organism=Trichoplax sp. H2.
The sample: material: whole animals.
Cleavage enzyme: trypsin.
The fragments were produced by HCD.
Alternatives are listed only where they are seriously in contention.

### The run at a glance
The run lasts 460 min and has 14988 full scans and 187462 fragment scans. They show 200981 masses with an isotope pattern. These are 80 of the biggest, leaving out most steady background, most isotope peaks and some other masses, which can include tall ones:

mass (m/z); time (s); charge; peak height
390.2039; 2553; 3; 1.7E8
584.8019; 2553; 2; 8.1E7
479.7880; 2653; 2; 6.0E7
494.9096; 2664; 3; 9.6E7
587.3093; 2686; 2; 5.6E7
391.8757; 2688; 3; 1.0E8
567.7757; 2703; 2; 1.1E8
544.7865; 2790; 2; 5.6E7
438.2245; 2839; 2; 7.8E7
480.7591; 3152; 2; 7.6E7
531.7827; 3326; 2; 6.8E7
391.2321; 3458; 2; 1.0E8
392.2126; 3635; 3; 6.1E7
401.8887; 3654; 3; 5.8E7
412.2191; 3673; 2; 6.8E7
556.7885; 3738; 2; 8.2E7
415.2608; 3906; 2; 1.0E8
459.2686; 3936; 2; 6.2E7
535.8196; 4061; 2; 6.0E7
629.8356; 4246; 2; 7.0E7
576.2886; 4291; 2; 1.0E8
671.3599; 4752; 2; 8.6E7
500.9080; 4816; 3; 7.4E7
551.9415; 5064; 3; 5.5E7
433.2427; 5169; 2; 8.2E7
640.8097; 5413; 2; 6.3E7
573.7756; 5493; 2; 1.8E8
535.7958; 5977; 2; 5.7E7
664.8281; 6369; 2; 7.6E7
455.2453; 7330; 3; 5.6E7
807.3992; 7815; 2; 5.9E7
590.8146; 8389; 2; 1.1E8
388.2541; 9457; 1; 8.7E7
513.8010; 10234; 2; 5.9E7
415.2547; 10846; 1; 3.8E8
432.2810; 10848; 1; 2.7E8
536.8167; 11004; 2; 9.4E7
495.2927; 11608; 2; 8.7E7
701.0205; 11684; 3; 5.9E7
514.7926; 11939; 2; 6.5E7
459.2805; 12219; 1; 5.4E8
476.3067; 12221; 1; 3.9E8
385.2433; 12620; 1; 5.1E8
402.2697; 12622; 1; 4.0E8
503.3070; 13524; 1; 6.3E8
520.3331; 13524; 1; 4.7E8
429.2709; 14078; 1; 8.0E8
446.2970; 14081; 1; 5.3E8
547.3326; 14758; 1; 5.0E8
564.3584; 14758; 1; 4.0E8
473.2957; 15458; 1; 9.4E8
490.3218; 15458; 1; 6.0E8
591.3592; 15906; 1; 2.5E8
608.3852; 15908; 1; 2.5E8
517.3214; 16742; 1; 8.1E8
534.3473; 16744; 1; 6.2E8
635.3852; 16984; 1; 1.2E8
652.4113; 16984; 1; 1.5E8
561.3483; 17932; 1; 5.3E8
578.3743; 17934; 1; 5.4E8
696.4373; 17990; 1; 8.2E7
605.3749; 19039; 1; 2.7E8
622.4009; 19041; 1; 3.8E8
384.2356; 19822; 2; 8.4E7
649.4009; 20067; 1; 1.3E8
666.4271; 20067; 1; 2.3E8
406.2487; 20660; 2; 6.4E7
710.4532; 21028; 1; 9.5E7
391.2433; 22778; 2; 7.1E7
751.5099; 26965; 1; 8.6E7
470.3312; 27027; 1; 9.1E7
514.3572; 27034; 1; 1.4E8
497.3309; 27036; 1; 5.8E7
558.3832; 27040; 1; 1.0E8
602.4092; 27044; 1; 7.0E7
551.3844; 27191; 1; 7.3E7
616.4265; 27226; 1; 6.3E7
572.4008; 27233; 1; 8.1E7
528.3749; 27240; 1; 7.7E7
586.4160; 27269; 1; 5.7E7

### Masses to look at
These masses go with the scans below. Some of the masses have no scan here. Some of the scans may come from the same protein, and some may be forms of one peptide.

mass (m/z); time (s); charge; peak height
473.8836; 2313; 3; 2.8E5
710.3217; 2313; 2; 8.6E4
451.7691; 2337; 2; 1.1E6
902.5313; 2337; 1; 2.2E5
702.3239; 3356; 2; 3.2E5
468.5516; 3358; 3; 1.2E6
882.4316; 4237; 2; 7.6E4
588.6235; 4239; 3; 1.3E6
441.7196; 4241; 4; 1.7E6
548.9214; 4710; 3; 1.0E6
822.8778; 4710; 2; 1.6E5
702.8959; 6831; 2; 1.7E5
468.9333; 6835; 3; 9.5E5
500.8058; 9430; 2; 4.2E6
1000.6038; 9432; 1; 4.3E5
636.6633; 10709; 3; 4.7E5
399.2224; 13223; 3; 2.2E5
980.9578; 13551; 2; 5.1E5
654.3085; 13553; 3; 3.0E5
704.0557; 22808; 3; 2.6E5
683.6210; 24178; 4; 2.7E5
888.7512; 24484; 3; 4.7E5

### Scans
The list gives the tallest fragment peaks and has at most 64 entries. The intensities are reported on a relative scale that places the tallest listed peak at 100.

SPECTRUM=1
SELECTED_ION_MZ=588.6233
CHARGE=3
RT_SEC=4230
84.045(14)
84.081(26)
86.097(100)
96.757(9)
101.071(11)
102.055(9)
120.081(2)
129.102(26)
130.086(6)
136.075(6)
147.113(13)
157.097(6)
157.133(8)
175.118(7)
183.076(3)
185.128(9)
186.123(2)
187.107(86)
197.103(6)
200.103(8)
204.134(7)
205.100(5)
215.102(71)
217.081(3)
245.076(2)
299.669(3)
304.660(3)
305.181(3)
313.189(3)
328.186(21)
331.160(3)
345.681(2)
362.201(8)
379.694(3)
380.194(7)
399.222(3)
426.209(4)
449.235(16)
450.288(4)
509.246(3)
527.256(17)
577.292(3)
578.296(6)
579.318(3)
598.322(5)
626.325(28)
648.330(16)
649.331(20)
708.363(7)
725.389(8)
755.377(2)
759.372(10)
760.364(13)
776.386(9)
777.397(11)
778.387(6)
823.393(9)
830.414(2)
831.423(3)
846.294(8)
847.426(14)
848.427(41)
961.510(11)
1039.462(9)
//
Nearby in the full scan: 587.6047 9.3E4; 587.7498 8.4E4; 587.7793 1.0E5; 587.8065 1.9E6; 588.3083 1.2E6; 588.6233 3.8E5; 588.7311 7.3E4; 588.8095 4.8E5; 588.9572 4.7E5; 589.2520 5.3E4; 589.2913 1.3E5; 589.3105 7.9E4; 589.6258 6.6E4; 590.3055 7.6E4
Putative IDs: {"GRPDTVVSEDEEFRK": "99%"}
Protein: acetyl-CoA C-acetyltransferase (TRIADDRAFT_60963, B3S9M7, Trichoplax adhaerens)
Ion assignments: E-H2O immonium at 84.045 | K-NH3 immonium at 84.081 | E immonium at 102.055 | F immonium at 120.081 | y1-H2O at 129.102 | y1-NH3 at 130.086 | y1 at 147.113 | b2-NH3 at 197.103 | b6-H2O++ at 304.660 | y5-H2O++ at 345.681 | b4 at 426.209 | y3 at 450.288 | b5-H2O at 509.246 | b5 at 527.256 | y4 at 579.318 | b6 at 626.325 | y5 at 708.363 | b7 at 725.389 | y6 at 823.393 | y8 at 1039.462
Probable second peptide in the scan: DVIAQAQSGTGK, charge 2, m/z 587.81; its peaks: y2 at 204.134 | b2 at 215.102 | y3 at 305.181 | b3 at 328.186 | y4 at 362.201 | b4 at 399.222 | y5 at 449.235 | y6 at 577.292 | b6 at 598.322 | y7 at 648.330 | y8 at 776.386 | y9 at 847.426

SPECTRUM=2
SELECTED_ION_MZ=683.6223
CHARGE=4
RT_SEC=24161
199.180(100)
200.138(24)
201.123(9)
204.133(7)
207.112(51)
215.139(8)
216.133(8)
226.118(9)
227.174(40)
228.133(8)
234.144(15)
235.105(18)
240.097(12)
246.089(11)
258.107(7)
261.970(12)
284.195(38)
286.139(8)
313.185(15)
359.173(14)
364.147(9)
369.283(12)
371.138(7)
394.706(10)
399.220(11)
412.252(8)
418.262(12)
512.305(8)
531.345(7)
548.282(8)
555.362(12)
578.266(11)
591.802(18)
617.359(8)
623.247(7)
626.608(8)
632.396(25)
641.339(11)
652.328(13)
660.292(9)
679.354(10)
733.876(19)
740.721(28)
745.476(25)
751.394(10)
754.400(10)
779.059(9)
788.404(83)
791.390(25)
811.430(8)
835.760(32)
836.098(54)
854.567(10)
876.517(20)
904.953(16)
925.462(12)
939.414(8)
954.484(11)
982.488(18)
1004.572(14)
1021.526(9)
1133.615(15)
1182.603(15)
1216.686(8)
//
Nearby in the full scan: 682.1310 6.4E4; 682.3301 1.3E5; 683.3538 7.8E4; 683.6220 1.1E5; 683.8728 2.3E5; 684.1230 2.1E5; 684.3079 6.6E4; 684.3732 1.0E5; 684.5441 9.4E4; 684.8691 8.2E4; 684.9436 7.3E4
Putative IDs: {"LLGLDPSKVNIDGGAVSLGHPIGMSGAR": "99%"}
Protein: acetyl-CoA C-acetyltransferase (TRIADDRAFT_60963, B3S9M7, Trichoplax adhaerens)
Ion assignments: a2 at 199.180 | internal-NI-CO at 200.138 | internal-SL at 201.123 | internal-SK at 216.133 | b2 at 227.174 | internal-NI at 228.133 | b3 at 284.195 | internal-GLD at 286.139 | internal-PSK at 313.185 | y8++ at 394.706 | internal-LGLD at 399.220 | internal-PSKV at 412.252 | b5 at 512.305 | y11++ at 548.282 | y6 at 578.266 | y12++ at 591.802 | y13++ at 641.339 | y21+++ at 679.354 | y16++ at 733.876 | y23+++ at 740.721 | y24+++ at 779.059 | y8 at 788.404 | y17++ at 791.390 | y26+++ at 835.760 | y26+++ isotope at 836.098 | y19++ at 904.953 | y9 at 925.462 | y20++ at 954.484 | y10 at 982.488 | y12 at 1182.603

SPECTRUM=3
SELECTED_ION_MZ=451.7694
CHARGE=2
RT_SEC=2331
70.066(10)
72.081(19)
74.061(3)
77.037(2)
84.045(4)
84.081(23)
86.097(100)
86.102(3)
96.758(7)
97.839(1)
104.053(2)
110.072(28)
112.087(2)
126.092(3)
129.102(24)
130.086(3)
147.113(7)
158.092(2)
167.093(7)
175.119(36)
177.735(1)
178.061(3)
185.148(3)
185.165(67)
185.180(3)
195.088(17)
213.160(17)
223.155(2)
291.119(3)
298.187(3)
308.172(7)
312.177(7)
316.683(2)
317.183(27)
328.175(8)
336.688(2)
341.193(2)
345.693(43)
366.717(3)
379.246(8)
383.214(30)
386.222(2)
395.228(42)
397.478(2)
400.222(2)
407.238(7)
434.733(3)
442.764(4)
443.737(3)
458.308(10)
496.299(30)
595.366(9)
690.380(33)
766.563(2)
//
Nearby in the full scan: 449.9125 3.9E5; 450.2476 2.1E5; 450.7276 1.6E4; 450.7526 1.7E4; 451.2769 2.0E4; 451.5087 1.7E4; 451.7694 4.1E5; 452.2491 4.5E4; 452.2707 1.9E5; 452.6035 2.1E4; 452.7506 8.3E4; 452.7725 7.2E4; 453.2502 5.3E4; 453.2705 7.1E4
Putative IDs: {"IVGHLAHR": "99%"}
Protein: acetyl-CoA C-acetyltransferase (TRIADDRAFT_60963, B3S9M7, Trichoplax adhaerens)
Ion assignments: V immonium at 72.081 | L/I immonium at 86.097 | H immonium at 110.072 | R-NH3 immonium at 112.087 | y1-NH3 at 158.092 | internal-GH-CO at 167.093 | y1 at 175.119 | a2 at 185.165 | internal-GH at 195.088 | b2 at 213.160 | internal-GHL at 308.172 | y2 at 312.177 | y5++ at 317.183 | y6++ at 345.693 | a4 at 379.246 | y3 at 383.214 | y7++ at 395.228 | b4 at 407.238 | parent-H2O++ at 442.764 | y4 at 496.299 | y6 at 690.380

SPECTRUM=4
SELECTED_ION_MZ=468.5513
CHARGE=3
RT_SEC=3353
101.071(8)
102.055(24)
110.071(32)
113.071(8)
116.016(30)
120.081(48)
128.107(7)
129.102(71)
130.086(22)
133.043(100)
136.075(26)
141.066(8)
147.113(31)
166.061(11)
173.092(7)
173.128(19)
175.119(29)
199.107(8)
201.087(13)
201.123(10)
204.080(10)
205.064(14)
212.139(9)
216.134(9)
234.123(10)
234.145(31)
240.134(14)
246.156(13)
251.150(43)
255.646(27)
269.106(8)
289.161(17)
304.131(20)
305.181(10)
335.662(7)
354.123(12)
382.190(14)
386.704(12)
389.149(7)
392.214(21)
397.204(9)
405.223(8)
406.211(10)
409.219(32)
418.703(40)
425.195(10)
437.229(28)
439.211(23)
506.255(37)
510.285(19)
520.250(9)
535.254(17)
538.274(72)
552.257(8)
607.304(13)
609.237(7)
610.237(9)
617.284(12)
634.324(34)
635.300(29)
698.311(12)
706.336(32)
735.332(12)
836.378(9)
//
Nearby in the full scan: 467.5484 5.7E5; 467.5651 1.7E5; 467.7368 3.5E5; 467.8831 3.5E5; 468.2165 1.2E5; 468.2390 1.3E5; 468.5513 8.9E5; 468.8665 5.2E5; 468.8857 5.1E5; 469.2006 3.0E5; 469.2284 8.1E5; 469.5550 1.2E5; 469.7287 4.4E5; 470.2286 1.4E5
Putative IDs: {"IHMGVC(+57.02)AENSASK": "99%"}
Protein: acetyl-CoA C-acetyltransferase (TRIADDRAFT_60963, B3S9M7, Trichoplax adhaerens)
Ion assignments: E immonium at 102.055 | H immonium at 110.071 | y1-H2O at 129.102 | y1-NH3 at 130.086 | C(cam) immonium at 133.043 | y1 at 147.113 | y2-H2O at 216.134 | y2 at 234.145 | b2 at 251.150 | y3 at 305.181 | b3 at 382.190 | y4 at 392.214 | internal-HMGV at 425.195 | b4 at 439.211 | y5 at 506.255 | y6-H2O at 617.284 | y6 at 635.300 | b6 at 698.311 | y7 at 706.336
Probable second peptide in the scan: M(+15.99)GVVEC(+57.02)VK, charge 2, m/z 469.23; its peaks: b2 at 205.064 | b3 at 304.131 | y3 at 406.211 | y4 at 535.254 | y5 at 634.324

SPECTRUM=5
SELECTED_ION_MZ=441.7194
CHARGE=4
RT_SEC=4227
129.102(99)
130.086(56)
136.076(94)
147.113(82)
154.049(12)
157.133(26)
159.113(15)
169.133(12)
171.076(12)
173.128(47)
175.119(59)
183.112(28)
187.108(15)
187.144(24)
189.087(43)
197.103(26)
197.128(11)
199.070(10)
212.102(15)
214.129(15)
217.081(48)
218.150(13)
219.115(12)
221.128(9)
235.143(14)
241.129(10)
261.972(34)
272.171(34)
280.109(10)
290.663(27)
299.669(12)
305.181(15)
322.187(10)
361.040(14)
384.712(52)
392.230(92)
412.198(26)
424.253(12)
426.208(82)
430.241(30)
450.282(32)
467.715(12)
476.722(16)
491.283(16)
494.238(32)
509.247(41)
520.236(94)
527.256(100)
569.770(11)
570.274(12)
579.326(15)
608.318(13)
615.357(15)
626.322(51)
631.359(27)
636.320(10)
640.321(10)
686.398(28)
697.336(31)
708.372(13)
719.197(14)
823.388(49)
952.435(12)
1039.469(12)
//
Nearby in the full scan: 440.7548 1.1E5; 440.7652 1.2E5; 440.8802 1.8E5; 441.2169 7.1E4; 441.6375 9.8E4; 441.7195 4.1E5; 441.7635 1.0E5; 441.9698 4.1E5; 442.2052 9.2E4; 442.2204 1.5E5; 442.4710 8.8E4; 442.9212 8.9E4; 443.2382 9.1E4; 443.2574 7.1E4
The same neutral mass as scan 1, in a different charge state and at about the same time. Shared peaks include that scan's b5, b6, y1, y3, y4, y5, y6 and y8.
Putative IDs: {"GRPDTVVSEDEEFRK": "99%"}
Protein: acetyl-CoA C-acetyltransferase (TRIADDRAFT_60963, B3S9M7, Trichoplax adhaerens)
Ion assignments: y1-H2O at 129.102 | y1-NH3 at 130.086 | y1 at 147.113 | b2-NH3 at 197.103 | b2 at 214.129 | y6++ at 412.198 | b4 at 426.208 | y3 at 450.282 | y7-H2O++ at 467.715 | y7++ at 476.722 | b5-H2O at 509.247 | y8++ at 520.236 | b5 at 527.256 | y9++ at 569.770 | y9++ isotope at 570.274 | y4 at 579.326 | b6-H2O at 608.318 | b6 at 626.322 | y5 at 708.372 | y6 at 823.388 | y7 at 952.435 | y8 at 1039.469

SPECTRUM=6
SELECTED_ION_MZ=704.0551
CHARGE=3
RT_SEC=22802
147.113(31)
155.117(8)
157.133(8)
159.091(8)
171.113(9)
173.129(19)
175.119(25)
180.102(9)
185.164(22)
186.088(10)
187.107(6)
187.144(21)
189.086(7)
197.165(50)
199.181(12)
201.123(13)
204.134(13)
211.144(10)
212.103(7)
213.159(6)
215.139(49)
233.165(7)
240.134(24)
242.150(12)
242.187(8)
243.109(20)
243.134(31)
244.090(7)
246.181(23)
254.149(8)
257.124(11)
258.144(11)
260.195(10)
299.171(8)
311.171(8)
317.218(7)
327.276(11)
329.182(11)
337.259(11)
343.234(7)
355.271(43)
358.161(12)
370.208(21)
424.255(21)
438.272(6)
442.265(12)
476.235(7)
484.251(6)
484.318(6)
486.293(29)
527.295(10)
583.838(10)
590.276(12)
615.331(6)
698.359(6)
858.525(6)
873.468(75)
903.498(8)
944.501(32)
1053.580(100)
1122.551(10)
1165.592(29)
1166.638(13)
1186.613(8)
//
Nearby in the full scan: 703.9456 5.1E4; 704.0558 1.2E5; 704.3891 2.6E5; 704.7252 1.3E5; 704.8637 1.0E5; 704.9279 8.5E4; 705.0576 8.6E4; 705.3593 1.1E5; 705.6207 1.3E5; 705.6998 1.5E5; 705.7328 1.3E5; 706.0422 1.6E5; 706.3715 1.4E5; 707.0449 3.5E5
Putative IDs: {"LGSIAIANAINQAGILNDDVK": "98%"}
Protein: acetyl-CoA C-acetyltransferase (TRIADDRAFT_60963, B3S9M7, Trichoplax adhaerens)
Ion assignments: y1 at 147.113 | b2 at 171.113 | b3-H2O at 240.134 | internal-AGI at 242.150 | y2 at 246.181 | internal-ANA at 257.124 | b3 at 258.144 | internal-IAN at 299.171 | internal-GSIA at 329.182 | internal-AIAN at 370.208 | b5-H2O at 424.255 | b5 at 442.265 | y4 at 476.235 | y5 at 590.276 | y8 at 873.468 | y9 at 944.501 | b12 at 1166.638 | y11 at 1186.613

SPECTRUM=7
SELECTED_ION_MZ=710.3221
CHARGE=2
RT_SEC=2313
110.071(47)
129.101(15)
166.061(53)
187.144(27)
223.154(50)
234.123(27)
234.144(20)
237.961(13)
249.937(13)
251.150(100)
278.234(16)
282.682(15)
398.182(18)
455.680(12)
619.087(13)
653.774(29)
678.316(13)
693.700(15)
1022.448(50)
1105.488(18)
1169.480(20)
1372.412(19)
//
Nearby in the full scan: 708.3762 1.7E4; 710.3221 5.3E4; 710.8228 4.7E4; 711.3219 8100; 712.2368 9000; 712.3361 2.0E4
Relative to scan 4, the neutral mass is about 16.00 Da heavier. The peaks in common include scan 4's b2 and y2. Shifted by that mass: that scan's b3 to 398.182.
Putative IDs: {"IHM(+15.99)GVC(+57.02)AENSASK": "90%"}
Protein: acetyl-CoA C-acetyltransferase (TRIADDRAFT_60963, B3S9M7, Trichoplax adhaerens)
Ion assignments: H immonium at 110.071 | y1-H2O at 129.101 | a2 at 223.154 | y2 at 234.144 | b2 at 251.150 | b3 at 398.182 | y12++ at 653.774 | parent-CH4SO++ at 678.316 | y10 at 1022.448 | y11-CH4SO at 1105.488 | y11 at 1169.480

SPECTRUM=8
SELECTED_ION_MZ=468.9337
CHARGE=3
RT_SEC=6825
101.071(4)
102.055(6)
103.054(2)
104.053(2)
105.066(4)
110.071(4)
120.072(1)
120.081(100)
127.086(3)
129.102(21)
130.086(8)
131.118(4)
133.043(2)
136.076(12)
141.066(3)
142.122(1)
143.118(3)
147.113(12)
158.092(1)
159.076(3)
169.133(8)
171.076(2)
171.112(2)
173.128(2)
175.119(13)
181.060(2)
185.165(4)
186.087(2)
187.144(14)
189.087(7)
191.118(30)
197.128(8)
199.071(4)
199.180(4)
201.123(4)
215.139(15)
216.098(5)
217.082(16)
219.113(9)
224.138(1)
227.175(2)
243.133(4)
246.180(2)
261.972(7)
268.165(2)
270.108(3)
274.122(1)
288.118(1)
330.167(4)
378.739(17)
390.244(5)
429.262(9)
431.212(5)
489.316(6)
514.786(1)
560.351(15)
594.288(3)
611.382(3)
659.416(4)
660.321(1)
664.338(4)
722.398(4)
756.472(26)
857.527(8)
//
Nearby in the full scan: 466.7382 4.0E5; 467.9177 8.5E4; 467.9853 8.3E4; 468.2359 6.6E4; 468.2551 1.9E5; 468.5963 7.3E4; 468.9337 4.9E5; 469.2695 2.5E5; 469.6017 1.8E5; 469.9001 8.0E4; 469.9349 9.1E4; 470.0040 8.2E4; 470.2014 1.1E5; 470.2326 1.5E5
Putative IDs: {"FASEITPVAVSKR": "99%"}
Protein: acetyl-CoA C-acetyltransferase (TRIADDRAFT_60963, B3S9M7, Trichoplax adhaerens)
Ion assignments: E immonium at 102.055 | F immonium at 120.081 | internal-AS-H2O at 141.066 | internal-VA-CO at 143.118 | y1-NH3 at 158.092 | internal-AS at 159.076 | internal-PV-CO at 169.133 | internal-VA at 171.112 | y1 at 175.119 | internal-IT-CO at 187.144 | internal-SE-CO at 189.087 | a2 at 191.118 | internal-PV at 197.128 | internal-SE-H2O at 199.071 | internal-IT at 215.139 | internal-SE at 217.082 | b2 at 219.113 | internal-EI at 243.133 | internal-PVA at 268.165 | internal-ASE-H2O at 270.108 | internal-ASE at 288.118 | internal-SEI at 330.167 | y7++ at 378.739 | y3 at 390.244 | y8++ at 429.262 | internal-SEIT at 431.212 | y4 at 489.316 | y5 at 560.351 | y6 at 659.416 | y7 at 756.472 | y8 at 857.527

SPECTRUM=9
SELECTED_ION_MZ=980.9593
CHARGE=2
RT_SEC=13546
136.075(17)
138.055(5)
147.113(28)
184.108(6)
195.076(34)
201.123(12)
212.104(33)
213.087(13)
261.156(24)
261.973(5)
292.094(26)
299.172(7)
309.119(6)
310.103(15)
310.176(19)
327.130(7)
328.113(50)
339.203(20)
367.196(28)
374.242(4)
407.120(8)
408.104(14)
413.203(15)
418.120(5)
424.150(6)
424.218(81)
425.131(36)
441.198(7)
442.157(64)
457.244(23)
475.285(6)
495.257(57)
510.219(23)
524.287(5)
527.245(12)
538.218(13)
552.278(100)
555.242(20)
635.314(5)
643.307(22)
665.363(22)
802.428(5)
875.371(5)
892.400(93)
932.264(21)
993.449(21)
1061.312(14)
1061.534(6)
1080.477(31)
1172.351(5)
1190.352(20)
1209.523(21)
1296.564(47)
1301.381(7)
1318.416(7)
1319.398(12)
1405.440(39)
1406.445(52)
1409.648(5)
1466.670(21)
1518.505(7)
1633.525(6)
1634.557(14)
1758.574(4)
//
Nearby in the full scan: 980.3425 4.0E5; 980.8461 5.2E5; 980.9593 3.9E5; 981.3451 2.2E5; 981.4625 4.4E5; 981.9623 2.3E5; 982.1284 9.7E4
Putative IDs: {"(-17.03)-QAALGAGLSESTPC(+57.02)C(+57.02)TINK": "99%"}
Protein: acetyl-CoA C-acetyltransferase (TRIADDRAFT_60963, B3S9M7, Trichoplax adhaerens)
Ion assignments: y1 at 147.113 | internal-LS at 201.123 | y2 at 261.156 | internal-LGAG at 299.172 | a4 at 339.203 | b4 at 367.196 | y3 at 374.242 | internal-PC(+57.02)C(+57.02) at 418.120 | b5 at 424.218 | y4 at 475.285 | b6 at 495.257 | a7 at 524.287 | b7 at 552.278 | y5 at 635.314 | b8 at 665.363 | y7-NH3 at 875.371 | y7 at 892.400 | y8 at 993.449 | y9 at 1080.477 | y10 at 1209.523 | y11 at 1296.564 | y12 at 1409.648 | y13 at 1466.670

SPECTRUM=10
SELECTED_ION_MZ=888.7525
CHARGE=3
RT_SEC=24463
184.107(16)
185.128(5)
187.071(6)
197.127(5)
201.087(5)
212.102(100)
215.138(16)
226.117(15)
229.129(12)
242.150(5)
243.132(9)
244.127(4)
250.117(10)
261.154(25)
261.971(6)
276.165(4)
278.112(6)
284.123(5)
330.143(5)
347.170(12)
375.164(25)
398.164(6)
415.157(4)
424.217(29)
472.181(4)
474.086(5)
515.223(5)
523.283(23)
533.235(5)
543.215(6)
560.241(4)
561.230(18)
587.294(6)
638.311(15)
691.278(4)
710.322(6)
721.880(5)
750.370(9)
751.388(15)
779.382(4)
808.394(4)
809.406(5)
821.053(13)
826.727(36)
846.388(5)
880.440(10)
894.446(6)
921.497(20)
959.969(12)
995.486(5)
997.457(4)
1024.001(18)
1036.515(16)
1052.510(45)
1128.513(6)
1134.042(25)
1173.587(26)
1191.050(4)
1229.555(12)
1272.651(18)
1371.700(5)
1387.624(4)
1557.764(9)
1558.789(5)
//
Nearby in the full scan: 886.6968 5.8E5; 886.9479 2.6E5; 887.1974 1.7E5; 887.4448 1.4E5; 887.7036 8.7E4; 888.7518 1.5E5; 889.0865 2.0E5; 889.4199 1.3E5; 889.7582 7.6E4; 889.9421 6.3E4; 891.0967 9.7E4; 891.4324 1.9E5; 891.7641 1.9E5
Putative IDs: {"DAPNYGGAMMVDAVVHDGLIDVYNK": "99%"}
Protein: acetyl-CoA C-acetyltransferase (TRIADDRAFT_60963, B3S9M7, Trichoplax adhaerens)
Ion assignments: internal-PN-CO at 184.107 | b2 at 187.071 | internal-PN at 212.102 | y2-NH3 at 244.127 | internal-NY-CO at 250.117 | y2 at 261.154 | internal-NY at 278.112 | b3 at 284.123 | internal-PNY at 375.164 | b4 at 398.164 | y3 at 424.217 | y4 at 523.283 | a5 at 533.235 | b5-H2O at 543.215 | internal-PNYGGA at 560.241 | b5 at 561.230 | y10++ at 587.294 | y5 at 638.311 | y13++ at 721.880 | y6 at 751.388 | y14++ at 779.382 | y23+++ at 826.727 | y16++ at 894.446 | y8 at 921.497 | y17++ at 959.969 | y18++ at 995.486 | y19++ at 1024.001 | y9 at 1036.515 | y20++ at 1052.510 | y21++ at 1134.042 | y10 at 1173.587 | y22++ at 1191.050 | y11 at 1272.651 | y12 at 1371.700 | y14 at 1557.764

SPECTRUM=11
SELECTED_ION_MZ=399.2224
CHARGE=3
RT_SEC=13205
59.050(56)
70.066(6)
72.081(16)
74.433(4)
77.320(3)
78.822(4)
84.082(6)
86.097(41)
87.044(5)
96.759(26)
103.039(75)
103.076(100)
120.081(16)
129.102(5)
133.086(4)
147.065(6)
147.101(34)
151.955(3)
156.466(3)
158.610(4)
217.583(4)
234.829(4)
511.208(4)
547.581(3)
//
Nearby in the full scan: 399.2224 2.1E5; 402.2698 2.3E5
Putative IDs: unknown

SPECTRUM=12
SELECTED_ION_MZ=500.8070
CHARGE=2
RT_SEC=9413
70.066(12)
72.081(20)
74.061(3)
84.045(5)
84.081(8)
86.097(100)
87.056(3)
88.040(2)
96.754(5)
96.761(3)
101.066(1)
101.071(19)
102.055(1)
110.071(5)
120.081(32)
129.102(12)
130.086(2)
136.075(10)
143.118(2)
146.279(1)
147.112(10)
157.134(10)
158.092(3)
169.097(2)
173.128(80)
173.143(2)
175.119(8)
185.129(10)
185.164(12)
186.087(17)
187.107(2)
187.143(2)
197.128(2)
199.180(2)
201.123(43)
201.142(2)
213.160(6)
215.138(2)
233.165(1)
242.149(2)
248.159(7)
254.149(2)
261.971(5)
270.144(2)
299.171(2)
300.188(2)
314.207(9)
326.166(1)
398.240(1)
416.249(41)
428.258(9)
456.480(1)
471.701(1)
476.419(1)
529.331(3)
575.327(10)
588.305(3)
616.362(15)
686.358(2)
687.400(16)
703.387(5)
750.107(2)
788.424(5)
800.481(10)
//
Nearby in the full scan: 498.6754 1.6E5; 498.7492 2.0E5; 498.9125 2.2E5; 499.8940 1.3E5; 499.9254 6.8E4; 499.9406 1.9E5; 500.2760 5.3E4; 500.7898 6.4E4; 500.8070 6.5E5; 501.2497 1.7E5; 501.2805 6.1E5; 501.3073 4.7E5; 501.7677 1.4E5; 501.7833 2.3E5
Putative IDs: {"SLLASIPATK": "99%"}
Protein: acetyl-CoA C-acetyltransferase (TRIADDRAFT_60963, B3S9M7, Trichoplax adhaerens)
Ion assignments: P immonium at 70.066 | T immonium at 74.061 | K-NH3 immonium at 84.081 | L/I immonium at 86.097 | y1-H2O at 129.102 | y1-NH3 at 130.086 | y1 at 147.112 | internal-LA-CO at 157.134 | internal-PA at 169.097 | a2 at 173.128 | internal-LA at 185.129 | b2 at 201.123 | y2 at 248.159 | internal-PAT at 270.144 | b3 at 314.207 | y4-H2O at 398.240 | y4 at 416.249 | y5 at 529.331 | y6 at 616.362 | y7 at 687.400 | y8 at 800.481

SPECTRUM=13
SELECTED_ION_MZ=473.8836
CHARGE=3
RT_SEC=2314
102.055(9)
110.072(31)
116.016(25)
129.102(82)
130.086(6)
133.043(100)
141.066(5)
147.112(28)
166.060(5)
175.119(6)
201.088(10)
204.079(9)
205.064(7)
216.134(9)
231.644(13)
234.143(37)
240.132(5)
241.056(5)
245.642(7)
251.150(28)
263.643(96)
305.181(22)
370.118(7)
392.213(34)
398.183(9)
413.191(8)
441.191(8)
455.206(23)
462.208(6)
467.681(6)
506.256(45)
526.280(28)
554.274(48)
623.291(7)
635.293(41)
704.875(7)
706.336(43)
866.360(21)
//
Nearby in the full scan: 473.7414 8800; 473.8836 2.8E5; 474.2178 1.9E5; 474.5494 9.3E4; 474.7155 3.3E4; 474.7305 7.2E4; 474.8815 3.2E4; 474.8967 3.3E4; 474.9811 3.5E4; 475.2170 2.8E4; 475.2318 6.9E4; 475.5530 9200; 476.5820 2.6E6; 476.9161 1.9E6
Same neutral mass as scan 7, at another charge and at about the same time. The peaks in common include that scan's b2, b3 and y2.
Putative IDs: {"IHM(+15.99)GVC(+57.02)AENSASK": "99%"}
Protein: acetyl-CoA C-acetyltransferase (TRIADDRAFT_60963, B3S9M7, Trichoplax adhaerens)
Ion assignments: E immonium at 102.055 | H immonium at 110.072 | y1-H2O at 129.102 | y1-NH3 at 130.086 | C(cam) immonium at 133.043 | y1 at 147.112 | internal-AE at 201.088 | internal-M(+15.99)G at 205.064 | y2-H2O at 216.134 | y2 at 234.143 | b2 at 251.150 | y3 at 305.181 | y4 at 392.213 | b3 at 398.183 | internal-HM(+15.99)GV at 441.191 | b4 at 455.206 | y5 at 506.256 | a5 at 526.280 | b5 at 554.274 | y6 at 635.293 | y7 at 706.336 | y8 at 866.360

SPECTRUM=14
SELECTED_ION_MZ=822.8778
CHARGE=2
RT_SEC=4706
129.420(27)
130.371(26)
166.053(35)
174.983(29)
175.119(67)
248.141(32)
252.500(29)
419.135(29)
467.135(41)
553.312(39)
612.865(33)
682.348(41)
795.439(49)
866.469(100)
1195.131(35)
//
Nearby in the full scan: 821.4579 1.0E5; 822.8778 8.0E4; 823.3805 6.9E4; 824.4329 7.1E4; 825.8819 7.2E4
Putative IDs: {"EEQDNYAIESYKR": "90%"}
Protein: acetyl-CoA C-acetyltransferase (TRIADDRAFT_60963, B3S9M7, Trichoplax adhaerens)
Ion assignments: y1 at 175.119 | y4 at 553.312 | y5 at 682.348 | y6 at 795.439 | y7 at 866.469

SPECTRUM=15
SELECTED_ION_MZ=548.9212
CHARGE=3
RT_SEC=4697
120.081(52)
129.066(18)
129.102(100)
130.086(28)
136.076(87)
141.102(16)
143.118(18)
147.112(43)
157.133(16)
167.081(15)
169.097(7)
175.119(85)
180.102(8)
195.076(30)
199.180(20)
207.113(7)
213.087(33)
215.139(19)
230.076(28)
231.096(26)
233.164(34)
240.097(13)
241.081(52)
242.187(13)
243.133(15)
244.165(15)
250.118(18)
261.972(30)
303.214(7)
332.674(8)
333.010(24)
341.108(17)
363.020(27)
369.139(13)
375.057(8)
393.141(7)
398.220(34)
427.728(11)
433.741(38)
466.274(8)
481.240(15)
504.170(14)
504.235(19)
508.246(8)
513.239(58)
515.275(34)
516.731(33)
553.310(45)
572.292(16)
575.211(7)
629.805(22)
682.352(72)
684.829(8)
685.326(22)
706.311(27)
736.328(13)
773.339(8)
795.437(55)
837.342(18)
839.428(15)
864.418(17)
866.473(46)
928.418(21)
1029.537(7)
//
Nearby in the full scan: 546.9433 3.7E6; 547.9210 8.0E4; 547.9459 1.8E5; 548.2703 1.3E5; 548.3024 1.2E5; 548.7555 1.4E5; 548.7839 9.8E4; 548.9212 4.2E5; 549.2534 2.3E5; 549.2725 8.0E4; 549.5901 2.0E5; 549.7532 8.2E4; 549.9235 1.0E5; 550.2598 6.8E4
Same neutral mass as scan 14, in a different charge state and at about the same time. The peaks in common include scan 14's y1, y4, y5, y6 and y7.
Putative IDs: {"EEQDNYAIESYKR": "99%"}
Protein: acetyl-CoA C-acetyltransferase (TRIADDRAFT_60963, B3S9M7, Trichoplax adhaerens)
Ion assignments: Y immonium at 136.076 | y1 at 175.119 | internal-IE-CO at 215.139 | internal-DN at 230.076 | a2 at 231.096 | b2-H2O at 241.081 | internal-IE at 243.133 | y2 at 303.214 | y5-H2O++ at 332.674 | b3-H2O at 369.139 | internal-DNY at 393.141 | y6++ at 398.220 | y7++ at 433.741 | y3 at 466.274 | y8++ at 515.275 | y4 at 553.310 | y9++ at 572.292 | y10++ at 629.805 | y5 at 682.352 | y11-H2O++ at 684.829 | y11-NH3++ at 685.326 | y6 at 795.437 | y7 at 866.473 | y8 at 1029.537

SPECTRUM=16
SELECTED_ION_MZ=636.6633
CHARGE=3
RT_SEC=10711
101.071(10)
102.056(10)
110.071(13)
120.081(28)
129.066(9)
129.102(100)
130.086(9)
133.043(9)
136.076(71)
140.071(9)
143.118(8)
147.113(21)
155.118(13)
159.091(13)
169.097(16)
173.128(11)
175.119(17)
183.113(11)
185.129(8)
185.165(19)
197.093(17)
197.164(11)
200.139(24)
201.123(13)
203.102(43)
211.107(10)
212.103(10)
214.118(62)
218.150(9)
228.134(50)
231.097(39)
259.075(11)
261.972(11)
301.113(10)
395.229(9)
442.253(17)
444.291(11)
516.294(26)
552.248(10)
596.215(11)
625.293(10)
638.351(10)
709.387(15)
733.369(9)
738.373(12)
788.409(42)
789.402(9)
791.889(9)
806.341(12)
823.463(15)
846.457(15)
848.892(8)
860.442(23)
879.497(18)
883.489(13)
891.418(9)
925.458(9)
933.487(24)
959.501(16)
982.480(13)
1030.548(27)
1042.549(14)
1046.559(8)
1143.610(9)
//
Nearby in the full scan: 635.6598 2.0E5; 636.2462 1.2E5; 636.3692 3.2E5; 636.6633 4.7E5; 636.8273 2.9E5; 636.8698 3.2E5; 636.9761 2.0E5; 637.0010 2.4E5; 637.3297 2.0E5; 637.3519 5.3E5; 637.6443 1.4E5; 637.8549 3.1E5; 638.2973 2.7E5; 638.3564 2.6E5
Compared with scan 2, the neutral mass is about 823.49 Da lighter. The peaks in common include scan 2's y8, y9 and y10.
Putative IDs: {"VNIDGGAVSLGHPIGMSGAR": "90%"}
Protein: acetyl-CoA C-acetyltransferase (TRIADDRAFT_60963, B3S9M7, Trichoplax adhaerens)
Ion assignments: H immonium at 110.071 | y1 at 175.119 | b2-NH3 at 197.093 | b2 at 214.118 | y8 at 788.409 | y9 at 925.458 | y10 at 982.480
Probable second peptide in the scan: TEYGLASGVFTK, charge 2, m/z 636.83; its peaks: y1 at 147.113 | b2 at 231.097 | y3 at 395.229 | y6 at 638.351 | y7 at 709.387 | y9 at 879.497 | y10 at 1042.549

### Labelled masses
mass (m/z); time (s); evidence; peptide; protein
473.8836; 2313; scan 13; IHM(+15.99)GVC(+57.02)AENSASK; acetyl-CoA C-acetyltransferase (B3S9M7)
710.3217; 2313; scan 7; IHM(+15.99)GVC(+57.02)AENSASK; acetyl-CoA C-acetyltransferase (B3S9M7)
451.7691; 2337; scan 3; IVGHLAHR; acetyl-CoA C-acetyltransferase (B3S9M7)
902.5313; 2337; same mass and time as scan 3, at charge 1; IVGHLAHR; acetyl-CoA C-acetyltransferase (B3S9M7)
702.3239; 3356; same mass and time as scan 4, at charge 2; IHMGVC(+57.02)AENSASK; acetyl-CoA C-acetyltransferase (B3S9M7)
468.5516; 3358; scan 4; IHMGVC(+57.02)AENSASK; acetyl-CoA C-acetyltransferase (B3S9M7)
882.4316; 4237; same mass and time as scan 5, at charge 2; GRPDTVVSEDEEFRK; acetyl-CoA C-acetyltransferase (B3S9M7)
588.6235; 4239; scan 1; GRPDTVVSEDEEFRK; acetyl-CoA C-acetyltransferase (B3S9M7)
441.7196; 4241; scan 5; GRPDTVVSEDEEFRK; acetyl-CoA C-acetyltransferase (B3S9M7)
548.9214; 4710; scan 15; EEQDNYAIESYKR; acetyl-CoA C-acetyltransferase (B3S9M7)
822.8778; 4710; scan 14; EEQDNYAIESYKR; acetyl-CoA C-acetyltransferase (B3S9M7)
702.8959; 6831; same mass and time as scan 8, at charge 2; FASEITPVAVSKR; acetyl-CoA C-acetyltransferase (B3S9M7)
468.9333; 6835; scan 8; FASEITPVAVSKR; acetyl-CoA C-acetyltransferase (B3S9M7)
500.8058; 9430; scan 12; SLLASIPATK; acetyl-CoA C-acetyltransferase (B3S9M7)
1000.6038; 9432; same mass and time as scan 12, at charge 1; SLLASIPATK; acetyl-CoA C-acetyltransferase (B3S9M7)
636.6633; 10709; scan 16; VNIDGGAVSLGHPIGMSGAR; acetyl-CoA C-acetyltransferase (B3S9M7)
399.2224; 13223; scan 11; unknown; -
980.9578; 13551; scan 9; (-17.03)-QAALGAGLSESTPC(+57.02)C(+57.02)TINK; acetyl-CoA C-acetyltransferase (B3S9M7)
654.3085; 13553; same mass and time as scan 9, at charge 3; (-17.03)-QAALGAGLSESTPC(+57.02)C(+57.02)TINK; acetyl-CoA C-acetyltransferase (B3S9M7)
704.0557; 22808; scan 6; LGSIAIANAINQAGILNDDVK; acetyl-CoA C-acetyltransferase (B3S9M7)
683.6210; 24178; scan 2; LLGLDPSKVNIDGGAVSLGHPIGMSGAR; acetyl-CoA C-acetyltransferase (B3S9M7)
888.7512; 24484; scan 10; DAPNYGGAMMVDAVVHDGLIDVYNK; acetyl-CoA C-acetyltransferase (B3S9M7)

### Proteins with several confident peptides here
- Scans 1, 2, 3, 4, 5, 6, 7, 8, 9, 10, 12, 13, 14, 15 and 16: 11 peptides of acetyl-CoA C-acetyltransferase (TRIADDRAFT_60963, B3S9M7, Trichoplax adhaerens). These scans cover residues 45-75, 94-112, 154-191, 197-209, 219-246 and 354-389 of its 415 residues.